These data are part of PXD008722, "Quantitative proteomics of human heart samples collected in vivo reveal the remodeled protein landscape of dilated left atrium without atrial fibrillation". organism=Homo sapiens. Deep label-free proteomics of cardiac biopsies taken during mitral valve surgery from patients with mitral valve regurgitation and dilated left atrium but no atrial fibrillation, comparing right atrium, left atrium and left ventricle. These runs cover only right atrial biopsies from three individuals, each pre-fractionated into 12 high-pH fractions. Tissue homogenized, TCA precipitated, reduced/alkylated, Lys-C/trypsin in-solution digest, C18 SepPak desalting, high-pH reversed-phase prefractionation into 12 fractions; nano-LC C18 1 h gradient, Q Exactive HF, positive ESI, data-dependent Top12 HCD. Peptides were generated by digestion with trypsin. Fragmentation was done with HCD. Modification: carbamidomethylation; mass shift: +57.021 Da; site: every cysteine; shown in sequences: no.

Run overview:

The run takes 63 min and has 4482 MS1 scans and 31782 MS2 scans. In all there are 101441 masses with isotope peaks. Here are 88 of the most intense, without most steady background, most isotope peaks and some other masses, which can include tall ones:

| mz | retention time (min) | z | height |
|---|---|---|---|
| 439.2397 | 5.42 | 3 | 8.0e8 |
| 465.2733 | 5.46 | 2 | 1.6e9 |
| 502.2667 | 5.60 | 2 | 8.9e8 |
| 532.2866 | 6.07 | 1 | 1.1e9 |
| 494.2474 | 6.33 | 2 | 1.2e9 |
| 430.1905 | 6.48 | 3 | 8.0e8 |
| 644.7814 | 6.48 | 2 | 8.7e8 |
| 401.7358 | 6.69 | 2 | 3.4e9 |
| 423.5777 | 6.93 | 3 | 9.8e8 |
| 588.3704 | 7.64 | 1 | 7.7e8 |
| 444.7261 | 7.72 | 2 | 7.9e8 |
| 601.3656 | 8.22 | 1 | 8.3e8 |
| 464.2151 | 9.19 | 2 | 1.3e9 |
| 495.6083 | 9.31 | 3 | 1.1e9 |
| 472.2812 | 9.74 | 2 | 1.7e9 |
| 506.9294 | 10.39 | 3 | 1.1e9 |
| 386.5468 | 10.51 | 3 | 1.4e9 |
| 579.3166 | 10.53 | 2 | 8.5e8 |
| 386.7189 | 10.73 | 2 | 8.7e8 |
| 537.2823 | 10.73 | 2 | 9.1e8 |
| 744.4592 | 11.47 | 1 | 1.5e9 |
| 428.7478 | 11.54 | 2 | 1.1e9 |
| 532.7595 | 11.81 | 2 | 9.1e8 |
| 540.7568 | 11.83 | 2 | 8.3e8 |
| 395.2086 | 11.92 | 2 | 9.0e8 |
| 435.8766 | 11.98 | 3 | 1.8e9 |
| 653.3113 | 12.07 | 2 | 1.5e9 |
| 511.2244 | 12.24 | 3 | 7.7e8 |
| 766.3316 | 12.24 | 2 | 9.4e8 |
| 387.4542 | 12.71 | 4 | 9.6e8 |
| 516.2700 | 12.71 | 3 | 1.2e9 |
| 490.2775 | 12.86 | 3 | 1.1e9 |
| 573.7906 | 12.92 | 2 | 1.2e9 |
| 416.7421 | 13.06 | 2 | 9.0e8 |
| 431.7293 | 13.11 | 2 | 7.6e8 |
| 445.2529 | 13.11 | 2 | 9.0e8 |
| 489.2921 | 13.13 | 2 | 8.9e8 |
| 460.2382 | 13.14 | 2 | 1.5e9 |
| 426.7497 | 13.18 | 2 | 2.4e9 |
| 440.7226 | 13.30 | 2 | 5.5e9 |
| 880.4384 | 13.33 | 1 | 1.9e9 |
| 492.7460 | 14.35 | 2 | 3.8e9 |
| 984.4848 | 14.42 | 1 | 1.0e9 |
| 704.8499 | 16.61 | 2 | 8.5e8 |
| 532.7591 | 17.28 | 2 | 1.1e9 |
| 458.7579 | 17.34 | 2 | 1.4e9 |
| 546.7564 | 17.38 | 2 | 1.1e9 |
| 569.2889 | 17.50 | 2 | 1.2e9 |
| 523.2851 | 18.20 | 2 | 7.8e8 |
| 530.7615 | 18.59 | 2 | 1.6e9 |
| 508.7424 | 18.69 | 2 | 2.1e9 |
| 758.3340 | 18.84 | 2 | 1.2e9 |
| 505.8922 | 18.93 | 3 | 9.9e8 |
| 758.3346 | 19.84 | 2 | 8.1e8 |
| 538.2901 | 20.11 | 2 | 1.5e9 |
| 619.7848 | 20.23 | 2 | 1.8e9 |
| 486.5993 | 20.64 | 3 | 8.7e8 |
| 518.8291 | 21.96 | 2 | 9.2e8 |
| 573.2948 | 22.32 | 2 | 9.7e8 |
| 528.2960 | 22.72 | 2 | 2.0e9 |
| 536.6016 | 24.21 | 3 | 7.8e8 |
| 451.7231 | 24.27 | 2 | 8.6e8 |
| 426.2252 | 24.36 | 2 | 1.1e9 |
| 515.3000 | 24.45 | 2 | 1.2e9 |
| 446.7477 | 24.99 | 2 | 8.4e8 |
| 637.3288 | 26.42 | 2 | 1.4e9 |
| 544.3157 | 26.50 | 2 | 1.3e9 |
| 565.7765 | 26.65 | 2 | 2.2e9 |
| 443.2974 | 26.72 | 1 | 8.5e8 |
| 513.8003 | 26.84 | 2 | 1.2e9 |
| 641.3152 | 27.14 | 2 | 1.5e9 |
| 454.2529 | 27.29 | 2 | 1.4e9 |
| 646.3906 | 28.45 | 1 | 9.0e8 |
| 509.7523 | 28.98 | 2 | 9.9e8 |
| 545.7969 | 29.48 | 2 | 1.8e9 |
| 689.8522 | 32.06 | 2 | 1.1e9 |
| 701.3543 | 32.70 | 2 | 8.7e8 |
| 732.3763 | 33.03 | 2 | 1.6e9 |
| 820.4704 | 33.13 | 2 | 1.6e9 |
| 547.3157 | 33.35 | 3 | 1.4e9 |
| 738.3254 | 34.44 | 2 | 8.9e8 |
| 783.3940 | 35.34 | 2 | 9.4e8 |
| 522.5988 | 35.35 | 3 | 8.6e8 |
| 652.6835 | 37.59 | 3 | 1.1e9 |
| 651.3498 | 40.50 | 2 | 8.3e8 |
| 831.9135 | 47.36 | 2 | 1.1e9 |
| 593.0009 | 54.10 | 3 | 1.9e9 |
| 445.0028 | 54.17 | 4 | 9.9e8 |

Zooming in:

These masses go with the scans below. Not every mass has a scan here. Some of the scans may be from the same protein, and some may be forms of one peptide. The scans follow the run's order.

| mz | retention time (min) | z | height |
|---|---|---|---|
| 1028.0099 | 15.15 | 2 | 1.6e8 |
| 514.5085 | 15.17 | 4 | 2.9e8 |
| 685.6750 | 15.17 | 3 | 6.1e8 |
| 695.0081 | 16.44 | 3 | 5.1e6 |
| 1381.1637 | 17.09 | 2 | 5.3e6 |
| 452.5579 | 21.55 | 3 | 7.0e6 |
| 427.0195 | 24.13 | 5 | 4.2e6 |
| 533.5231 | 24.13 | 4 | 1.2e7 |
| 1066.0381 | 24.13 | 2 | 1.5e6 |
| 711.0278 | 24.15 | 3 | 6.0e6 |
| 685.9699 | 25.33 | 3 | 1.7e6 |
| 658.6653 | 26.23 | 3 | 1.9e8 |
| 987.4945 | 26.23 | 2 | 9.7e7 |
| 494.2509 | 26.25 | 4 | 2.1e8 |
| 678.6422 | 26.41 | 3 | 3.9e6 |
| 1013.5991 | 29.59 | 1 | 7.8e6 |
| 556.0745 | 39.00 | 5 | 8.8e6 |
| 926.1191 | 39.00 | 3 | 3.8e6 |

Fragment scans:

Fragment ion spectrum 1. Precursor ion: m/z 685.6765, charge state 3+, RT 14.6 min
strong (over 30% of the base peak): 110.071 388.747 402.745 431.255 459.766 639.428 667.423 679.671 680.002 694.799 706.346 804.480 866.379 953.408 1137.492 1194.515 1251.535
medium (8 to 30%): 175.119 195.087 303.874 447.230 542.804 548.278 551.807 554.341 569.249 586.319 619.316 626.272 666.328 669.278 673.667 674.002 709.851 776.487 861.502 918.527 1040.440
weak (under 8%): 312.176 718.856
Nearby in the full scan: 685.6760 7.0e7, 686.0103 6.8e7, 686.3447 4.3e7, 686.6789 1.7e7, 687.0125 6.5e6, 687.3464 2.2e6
Peak assignments: {"110.07": "immonium H", "175.12": "y1", "195.09": "int. HG", "402.75": "b7²⁺", "431.26": "b8²⁺", "447.23": "y4", "459.77": "b9²⁺", "542.80": "b11-H2O²⁺", "548.28": "y5", "551.81": "b11²⁺", "554.34": "b5", "569.25": "y11²⁺", "586.32": "b12-H2O²⁺", "619.32": "y6", "626.27": "y13²⁺", "639.43": "a6", "666.33": "b13-H2O²⁺", "667.42": "b6", "679.67": "prec-H2O³⁺", "680.00": "prec-NH3³⁺", "694.80": "y14²⁺", "706.35": "y7", "709.85": "b14-H2O²⁺", "718.86": "b14²⁺", "776.49": "a7", "804.48": "b7", "861.50": "b8", "866.38": "y8", "918.53": "b9", "953.41": "y9", "1040.44": "y10", "1137.49": "y11", "1194.52": "y12", "1251.54": "y13"}
Candidates, best first: {"RVLGQLHGGPSSCSATGTNR": "99%"}
From: Protease 1 (P15636, Achromobacter lyticus), a common contaminant

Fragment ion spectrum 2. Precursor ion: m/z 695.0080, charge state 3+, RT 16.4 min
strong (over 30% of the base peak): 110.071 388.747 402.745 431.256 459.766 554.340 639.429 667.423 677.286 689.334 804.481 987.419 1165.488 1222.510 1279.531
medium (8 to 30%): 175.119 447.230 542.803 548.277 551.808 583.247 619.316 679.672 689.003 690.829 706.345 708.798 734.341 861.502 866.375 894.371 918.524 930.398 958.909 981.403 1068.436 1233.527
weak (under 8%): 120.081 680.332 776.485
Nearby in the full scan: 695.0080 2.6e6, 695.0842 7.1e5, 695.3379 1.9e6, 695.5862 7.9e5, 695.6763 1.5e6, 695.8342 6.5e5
Relative to scan 1, the neutral mass is about 27.99 Da heavier. Shared peaks include that scan's b9²⁺, b11²⁺, y1, y4, y5, y6, y7 and y8. Moved by the same mass, divided by the ion's charge: scan 1's y9 to 981.40, y10 to 1068.44, y11 to 1165.49, y11²⁺ to 583.25, y12 to 1222.51.
Peak assignments: {"110.07": "immonium H", "120.08": "b2-NH3²⁺", "175.12": "y1", "402.75": "b7²⁺", "431.26": "b8²⁺", "447.23": "y4", "459.77": "b9²⁺", "542.80": "b11-H2O²⁺", "548.28": "y5", "551.81": "b11²⁺", "554.34": "b5", "583.25": "y11²⁺", "619.32": "y6", "639.43": "a6", "667.42": "b6", "680.33": "b13-H2O²⁺", "689.00": "prec-H2O³⁺", "689.33": "b13²⁺", "706.35": "y7", "708.80": "y14²⁺", "776.49": "a7", "804.48": "b7", "861.50": "b8", "866.38": "y8", "918.52": "b9", "981.40": "y9", "1068.44": "y10", "1165.49": "y11", "1222.51": "y12", "1279.53": "y13"}
Candidates, best first: {"RVLGQLHGGPSS[+27.9949]CSATGTNR": "70%", "RVLGQLHGGPSSCS[+27.9949]ATGTNR": "20%"}
Localization is not certain.
From: Protease 1 (P15636, Achromobacter lyticus), a common contaminant

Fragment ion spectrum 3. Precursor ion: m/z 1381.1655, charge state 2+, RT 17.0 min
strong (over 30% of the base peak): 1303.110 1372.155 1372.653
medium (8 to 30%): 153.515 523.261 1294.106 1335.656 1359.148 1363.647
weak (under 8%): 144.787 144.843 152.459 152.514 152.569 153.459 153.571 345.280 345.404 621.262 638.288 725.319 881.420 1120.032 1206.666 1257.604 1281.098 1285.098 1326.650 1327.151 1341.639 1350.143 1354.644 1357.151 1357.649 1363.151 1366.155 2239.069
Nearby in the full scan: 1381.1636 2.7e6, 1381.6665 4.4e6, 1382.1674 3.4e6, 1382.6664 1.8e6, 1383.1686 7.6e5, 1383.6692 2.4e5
Peak assignments: {"523.26": "y4", "621.26": "y5-NH3", "638.29": "y5", "725.32": "y6", "881.42": "y7", "1120.03": "b22²⁺", "1285.10": "b25-H2O²⁺", "1294.11": "b25²⁺", "1303.11": "y25²⁺", "1372.16": "prec-H2O²⁺", "1372.65": "prec-NH3²⁺", "2239.07": "b22"}
Candidates, best first: {"RVLGQLHGGPSSCSATGTNRSDQYGR": "60%", "something else": "40%"}
From: Protease 1 (P15636, Achromobacter lyticus), a common contaminant, if the peptide is right

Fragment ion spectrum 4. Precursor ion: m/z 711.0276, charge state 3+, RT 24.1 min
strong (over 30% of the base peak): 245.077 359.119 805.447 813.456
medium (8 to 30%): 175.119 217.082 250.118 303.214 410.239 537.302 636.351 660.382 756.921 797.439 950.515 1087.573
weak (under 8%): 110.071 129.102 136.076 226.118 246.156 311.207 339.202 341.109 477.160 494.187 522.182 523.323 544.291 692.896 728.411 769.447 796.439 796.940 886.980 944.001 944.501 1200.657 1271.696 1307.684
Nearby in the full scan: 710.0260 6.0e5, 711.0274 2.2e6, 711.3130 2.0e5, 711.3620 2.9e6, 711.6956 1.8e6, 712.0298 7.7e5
Peak assignments: {"110.07": "immonium H", "136.08": "immonium Y", "175.12": "y1", "217.08": "a2", "226.12": "int. PGA", "245.08": "b2", "303.21": "y2", "339.20": "int. PGAI", "341.11": "b3-H2O", "359.12": "b3", "410.24": "int. PGAIA", "494.19": "a4", "522.18": "b4", "523.32": "int. PGAIAI", "544.29": "y9²⁺", "636.35": "y11²⁺", "692.90": "y12²⁺", "728.41": "y13²⁺", "756.92": "y14²⁺", "796.94": "y15-NH3²⁺", "805.45": "y15²⁺", "813.46": "y7", "886.98": "y16²⁺", "944.00": "y17²⁺", "944.50": "y17²⁺ iso1", "950.52": "y8", "1087.57": "y9", "1200.66": "y10", "1271.70": "y11"}
Candidates, best first: {"DQ[+0.9840]NYPGAIAIHHPNVAEKR": "95%"}
From: Protease 1 (P15636, Achromobacter lyticus), a common contaminant

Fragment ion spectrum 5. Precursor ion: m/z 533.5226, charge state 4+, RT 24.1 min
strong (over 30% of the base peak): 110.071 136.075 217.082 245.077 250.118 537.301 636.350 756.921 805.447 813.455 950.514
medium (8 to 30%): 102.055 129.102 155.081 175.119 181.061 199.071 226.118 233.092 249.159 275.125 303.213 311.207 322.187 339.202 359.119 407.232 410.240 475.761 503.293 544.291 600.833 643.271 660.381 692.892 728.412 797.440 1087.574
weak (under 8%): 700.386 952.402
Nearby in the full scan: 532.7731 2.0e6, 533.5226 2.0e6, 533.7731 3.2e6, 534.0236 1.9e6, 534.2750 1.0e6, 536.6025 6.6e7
The same neutral mass as scan 4, in a different charge state and at about the same time. Shared peaks include scan 4's y8, y9, y9²⁺, y11²⁺, y12²⁺, y13²⁺, y14²⁺ and y15²⁺.
Peak assignments: {"102.06": "immonium E", "110.07": "immonium H", "136.08": "immonium Y", "155.08": "int. PG", "175.12": "y1", "217.08": "a2", "226.12": "int. PGA", "245.08": "b2", "275.13": "int. HH", "303.21": "y2", "322.19": "int. AIH", "339.20": "int. PGAI", "359.12": "b3", "407.23": "y7²⁺", "410.24": "int. PGAIA", "475.76": "y8²⁺", "503.29": "y4", "537.30": "y15³⁺", "544.29": "y9²⁺", "600.83": "y10²⁺", "636.35": "y11²⁺", "692.89": "y12²⁺", "728.41": "y13²⁺", "756.92": "y14²⁺", "805.45": "y15²⁺", "813.46": "y7", "950.51": "y8", "1087.57": "y9"}
Candidates, best first: {"DQ[+0.9840]NYPGAIAIHHPNVAEKR": "95%"}
From: Protease 1 (P15636, Achromobacter lyticus), a common contaminant

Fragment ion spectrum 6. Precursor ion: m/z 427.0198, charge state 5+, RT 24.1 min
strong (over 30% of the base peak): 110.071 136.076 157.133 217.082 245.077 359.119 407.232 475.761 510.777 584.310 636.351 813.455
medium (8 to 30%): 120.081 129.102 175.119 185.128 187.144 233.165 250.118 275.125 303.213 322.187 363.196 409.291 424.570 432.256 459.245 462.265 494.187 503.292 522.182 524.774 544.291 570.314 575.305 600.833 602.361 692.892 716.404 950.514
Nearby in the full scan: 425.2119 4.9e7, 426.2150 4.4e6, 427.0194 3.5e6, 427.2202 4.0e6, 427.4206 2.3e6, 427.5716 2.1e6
The same neutral mass as scan 5, in a different charge state and at about the same time. Recurring here: that scan's y7, y7²⁺, y8, y8²⁺, y9²⁺, y10²⁺, y11²⁺ and y12²⁺.
Peak assignments: {"110.07": "immonium H", "136.08": "immonium Y", "157.13": "int. AI-CO", "175.12": "y1", "185.13": "int. AI", "217.08": "a2", "245.08": "b2", "275.13": "int. HH", "303.21": "y2", "322.19": "int. AIH", "359.12": "b3", "363.20": "y9³⁺", "407.23": "y7²⁺", "424.57": "y11³⁺", "432.26": "y3", "459.25": "int. AIHH", "462.27": "y12³⁺", "475.76": "y8²⁺", "494.19": "a4", "503.29": "y4", "522.18": "b4", "544.29": "y9²⁺", "600.83": "y10²⁺", "602.36": "y5", "636.35": "y11²⁺", "692.89": "y12²⁺", "716.40": "y6", "813.46": "y7", "950.51": "y8"}
Candidates, best first: {"DQ[+0.9840]NYPGAIAIHHPNVAEKR": "90%", "DQN[+0.9840]YPGAIAIHHPNVAEKR": "5%"}
Localization is not certain.
From: Protease 1 (P15636, Achromobacter lyticus), a common contaminant

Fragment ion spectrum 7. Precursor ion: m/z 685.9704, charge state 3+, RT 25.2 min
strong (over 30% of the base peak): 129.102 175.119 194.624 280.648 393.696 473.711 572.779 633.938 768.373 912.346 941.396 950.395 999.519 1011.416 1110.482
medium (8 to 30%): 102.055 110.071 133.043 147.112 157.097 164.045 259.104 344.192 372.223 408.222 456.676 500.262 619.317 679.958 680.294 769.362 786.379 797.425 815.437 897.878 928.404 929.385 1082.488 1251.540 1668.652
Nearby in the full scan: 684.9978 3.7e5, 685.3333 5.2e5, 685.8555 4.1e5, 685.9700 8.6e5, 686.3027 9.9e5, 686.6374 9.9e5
Peak assignments: {"102.06": "immonium E", "129.10": "a2", "133.04": "immonium C(cam)", "157.10": "b2", "175.12": "y1", "194.62": "y3²⁺", "280.65": "y5²⁺", "393.70": "y7²⁺", "473.71": "y8²⁺", "572.78": "y10²⁺", "633.94": "y17³⁺", "680.29": "prec-NH3³⁺", "768.37": "y7-H2O", "769.36": "y7-NH3", "786.38": "y7", "897.88": "y16-H2O²⁺", "912.35": "b9", "928.40": "y8-H2O", "929.39": "y8-NH3", "941.40": "b18²⁺", "1011.42": "b10", "1082.49": "a11", "1110.48": "b11", "1668.65": "b16"}
Candidates, best first: {"GVSGSCNIDVVCPEGDGRR + a sodium ion in place of a proton (+21.982 Da) (site open)": "40%", "something else": "60%"}
From: Protease 1 (P15636, Achromobacter lyticus), a common contaminant, if the peptide is right

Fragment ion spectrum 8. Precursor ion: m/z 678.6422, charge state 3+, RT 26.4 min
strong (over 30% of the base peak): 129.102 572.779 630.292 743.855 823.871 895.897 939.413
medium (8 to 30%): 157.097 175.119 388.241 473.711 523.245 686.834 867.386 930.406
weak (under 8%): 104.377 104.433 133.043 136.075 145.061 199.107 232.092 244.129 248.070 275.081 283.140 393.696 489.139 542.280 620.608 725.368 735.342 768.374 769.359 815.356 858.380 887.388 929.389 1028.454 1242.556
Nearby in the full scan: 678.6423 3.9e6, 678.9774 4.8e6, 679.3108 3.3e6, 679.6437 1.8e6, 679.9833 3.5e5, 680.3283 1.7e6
Peak assignments: {"129.10": "a2", "133.04": "immonium C(cam)", "145.06": "int. SG", "157.10": "b2", "175.12": "y1", "232.09": "int. SGS", "244.13": "b3", "248.07": "int. SC", "275.08": "int. CN", "283.14": "b4-H2O", "388.24": "y3", "393.70": "y7²⁺", "473.71": "y8²⁺", "523.25": "y9²⁺", "542.28": "y5-H2O", "572.78": "y10²⁺", "630.29": "y11²⁺", "686.83": "y12²⁺", "735.34": "y13-NH3²⁺", "743.86": "y13²⁺", "768.37": "y7-H2O", "769.36": "y7-NH3", "815.36": "y14-NH3²⁺", "823.87": "y14²⁺", "858.38": "y15-H2O²⁺", "867.39": "y15²⁺", "887.39": "y16-NH3²⁺", "895.90": "y16²⁺", "929.39": "y8-NH3", "930.41": "b18²⁺", "939.41": "y17²⁺", "1028.45": "y9-NH3", "1242.56": "y11-NH3"}
Candidates, best first: {"GVSGSCNIDVVCPEGDGRR": "99%"}
From: Protease 1 (P15636, Achromobacter lyticus), a common contaminant

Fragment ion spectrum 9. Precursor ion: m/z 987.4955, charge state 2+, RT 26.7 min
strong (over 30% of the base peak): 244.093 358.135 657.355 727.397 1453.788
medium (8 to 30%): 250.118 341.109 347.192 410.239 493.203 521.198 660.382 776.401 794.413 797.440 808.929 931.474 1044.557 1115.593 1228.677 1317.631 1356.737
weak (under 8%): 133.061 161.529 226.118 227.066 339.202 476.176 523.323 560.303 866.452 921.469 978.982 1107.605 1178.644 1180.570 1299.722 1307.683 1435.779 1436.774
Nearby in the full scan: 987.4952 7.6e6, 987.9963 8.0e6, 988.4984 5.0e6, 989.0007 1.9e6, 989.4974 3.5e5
Peak assignments: {"226.12": "int. PGA", "227.07": "b2-NH3", "244.09": "b2", "339.20": "int. PGAI", "341.11": "b3-NH3", "347.19": "y3", "358.14": "b3", "410.24": "int. PGAIA", "493.20": "a4", "521.20": "b4", "523.32": "int. PGAIAI", "560.30": "y5", "657.36": "y6", "727.40": "y14²⁺", "776.40": "y7-H2O", "794.41": "y7", "808.93": "y15²⁺", "921.47": "y17-NH3²⁺", "931.47": "y8", "978.98": "prec-NH3²⁺", "1044.56": "y9", "1115.59": "y10", "1180.57": "b11", "1228.68": "y11", "1299.72": "y12", "1317.63": "b12", "1356.74": "y13", "1435.78": "y14-H2O", "1436.77": "y14-NH3", "1453.79": "y14"}
Candidates, best first: {"DQNYPGAIAIHHPNVAEK": "99%"}
From: Protease 1 (P15636, Achromobacter lyticus), a common contaminant

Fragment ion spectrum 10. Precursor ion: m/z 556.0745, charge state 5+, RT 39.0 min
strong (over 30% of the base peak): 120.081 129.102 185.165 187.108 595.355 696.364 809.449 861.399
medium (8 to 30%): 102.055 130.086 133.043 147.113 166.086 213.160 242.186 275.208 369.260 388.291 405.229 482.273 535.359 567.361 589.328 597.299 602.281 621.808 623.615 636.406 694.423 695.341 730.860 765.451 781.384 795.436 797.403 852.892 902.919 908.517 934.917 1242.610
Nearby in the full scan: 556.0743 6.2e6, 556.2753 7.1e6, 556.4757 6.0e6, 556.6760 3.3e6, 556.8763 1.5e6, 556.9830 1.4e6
Peak assignments: {"102.06": "immonium E", "120.08": "immonium F", "129.10": "y1-H2O", "130.09": "y1-NH3", "133.04": "immonium C(cam)", "147.11": "y1", "185.17": "a2", "213.16": "b2", "242.19": "int. LK", "275.21": "y2", "369.26": "b3", "388.29": "y3", "405.23": "b7²⁺", "482.27": "int. VRPE", "535.36": "y4", "567.36": "a5", "595.36": "b5", "621.81": "y10²⁺", "623.62": "y15³⁺", "636.41": "y5", "694.42": "b6", "695.34": "y11²⁺", "730.86": "y12²⁺", "765.45": "y6", "781.38": "y13²⁺", "809.45": "b7", "852.89": "y14-NH3²⁺", "861.40": "y14²⁺", "902.92": "y15-CH4SO²⁺", "908.52": "b8", "934.92": "y15²⁺", "1242.61": "y10"}
Candidates, best first: {"LVRPEVDVM[+15.9949]CTAFHD[-18.0106]NEETFLKK": "75%", "LVRPEVDVM[+15.9949]CTAFHDNE[-18.0106]ETFLKK": "15%"}
Localization is not certain.
From: Albumin (ALB, P02768)

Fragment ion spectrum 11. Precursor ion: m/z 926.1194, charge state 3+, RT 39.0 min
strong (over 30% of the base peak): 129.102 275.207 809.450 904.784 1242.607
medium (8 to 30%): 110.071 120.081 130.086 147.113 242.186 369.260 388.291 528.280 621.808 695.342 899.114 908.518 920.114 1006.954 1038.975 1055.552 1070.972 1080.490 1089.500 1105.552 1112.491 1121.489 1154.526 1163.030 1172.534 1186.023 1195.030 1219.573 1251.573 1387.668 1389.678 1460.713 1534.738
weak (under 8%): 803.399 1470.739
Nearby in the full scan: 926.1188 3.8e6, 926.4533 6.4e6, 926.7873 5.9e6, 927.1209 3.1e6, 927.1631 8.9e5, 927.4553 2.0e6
Peak assignments: {"110.07": "immonium H", "120.08": "immonium F", "129.10": "y1-H2O", "130.09": "y1-NH3", "147.11": "y1", "242.19": "int. LK", "275.21": "y2", "369.26": "b3", "388.29": "y3", "528.28": "b9²⁺", "621.81": "y10²⁺", "695.34": "y11²⁺", "809.45": "b7", "904.78": "prec-CH4SO³⁺", "908.52": "b8", "920.11": "prec-H2O³⁺", "1055.55": "b9", "1070.97": "b18²⁺", "1105.55": "y9", "1112.49": "b19-H2O²⁺", "1121.49": "b19²⁺", "1186.02": "b20-H2O²⁺", "1195.03": "b20²⁺", "1242.61": "y10", "1251.57": "b21²⁺", "1387.67": "b12", "1389.68": "y11", "1460.71": "y12", "1470.74": "b13-CH4SO", "1534.74": "b13"}
Candidates, best first: {"LVRPEVDVM[+15.9949]CTAFHD[-18.0106]NEETFLKK": "60%", "LVRPEVDVM[+15.9949]CTAFHDNEET[-18.0106]FLKK": "10%", "LVRPEVDVM[+15.9949]CTAFHDNE[-18.0106]ETFLKK": "10%", "LVRPEVDVM[+15.9949]CTAFHDNEE[-18.0106]TFLKK": "10%"}
Localization is not certain.
From: Albumin (ALB, P02768)

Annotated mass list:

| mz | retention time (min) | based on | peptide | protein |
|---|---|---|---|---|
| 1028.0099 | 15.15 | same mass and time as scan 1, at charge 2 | RVLGQLHGGPSSCSATGTNR | Protease 1 (P15636) of Achromobacter lyticus, a contaminant |
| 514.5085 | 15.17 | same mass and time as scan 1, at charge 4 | RVLGQLHGGPSSCSATGTNR | Protease 1 (P15636) of Achromobacter lyticus, a contaminant |
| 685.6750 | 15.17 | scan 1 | RVLGQLHGGPSSCSATGTNR | Protease 1 (P15636) of Achromobacter lyticus, a contaminant |
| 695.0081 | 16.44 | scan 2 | RVLGQLHGGPSS[+27.9949]CSATGTNR (site uncertain) | Protease 1 (P15636) of Achromobacter lyticus, a contaminant |
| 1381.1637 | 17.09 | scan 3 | RVLGQLHGGPSSCSATGTNRSDQYGR (uncertain) | Protease 1 (P15636) of Achromobacter lyticus, a contaminant, if the peptide is right |
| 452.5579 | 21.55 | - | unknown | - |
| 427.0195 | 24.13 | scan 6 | DQ[+0.9840]NYPGAIAIHHPNVAEKR (site uncertain) | Protease 1 (P15636) of Achromobacter lyticus, a contaminant |
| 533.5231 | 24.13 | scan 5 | DQ[+0.9840]NYPGAIAIHHPNVAEKR | Protease 1 (P15636) of Achromobacter lyticus, a contaminant |
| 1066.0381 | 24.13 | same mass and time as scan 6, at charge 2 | DQ[+0.9840]NYPGAIAIHHPNVAEKR (site uncertain) | Protease 1 (P15636) of Achromobacter lyticus, a contaminant |
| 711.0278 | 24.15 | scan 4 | DQ[+0.9840]NYPGAIAIHHPNVAEKR | Protease 1 (P15636) of Achromobacter lyticus, a contaminant |
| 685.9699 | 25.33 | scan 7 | GVSGSCNIDVVCPEGDGRR with a sodium ion in place of a proton (+21.982 Da) (unlocalised) (only a guess) | Protease 1 (P15636) of Achromobacter lyticus, a contaminant, if the peptide is right |
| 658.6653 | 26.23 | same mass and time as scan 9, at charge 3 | DQNYPGAIAIHHPNVAEK | Protease 1 (P15636) of Achromobacter lyticus, a contaminant |
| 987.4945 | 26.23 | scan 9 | DQNYPGAIAIHHPNVAEK | Protease 1 (P15636) of Achromobacter lyticus, a contaminant |
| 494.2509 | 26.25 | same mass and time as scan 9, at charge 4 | DQNYPGAIAIHHPNVAEK | Protease 1 (P15636) of Achromobacter lyticus, a contaminant |
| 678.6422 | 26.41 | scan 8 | GVSGSCNIDVVCPEGDGRR | Protease 1 (P15636) of Achromobacter lyticus, a contaminant |
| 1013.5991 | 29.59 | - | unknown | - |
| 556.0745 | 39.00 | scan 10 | LVRPEVDVM[+15.9949]CTAFHD[-18.0106]NEETFLKK (site uncertain) | ALB |
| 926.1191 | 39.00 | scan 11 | LVRPEVDVM[+15.9949]CTAFHD[-18.0106]NEETFLKK (site uncertain) | ALB |

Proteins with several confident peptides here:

- Scans 1, 2, 4, 5, 6, 8 and 9: 4 peptides of Protease 1 (P15636, Achromobacter lyticus), a common contaminant. These scans cover residues 206-224, 343-361 and 409-428 of its 653 residues. Scans 3 and 7 may belong here too.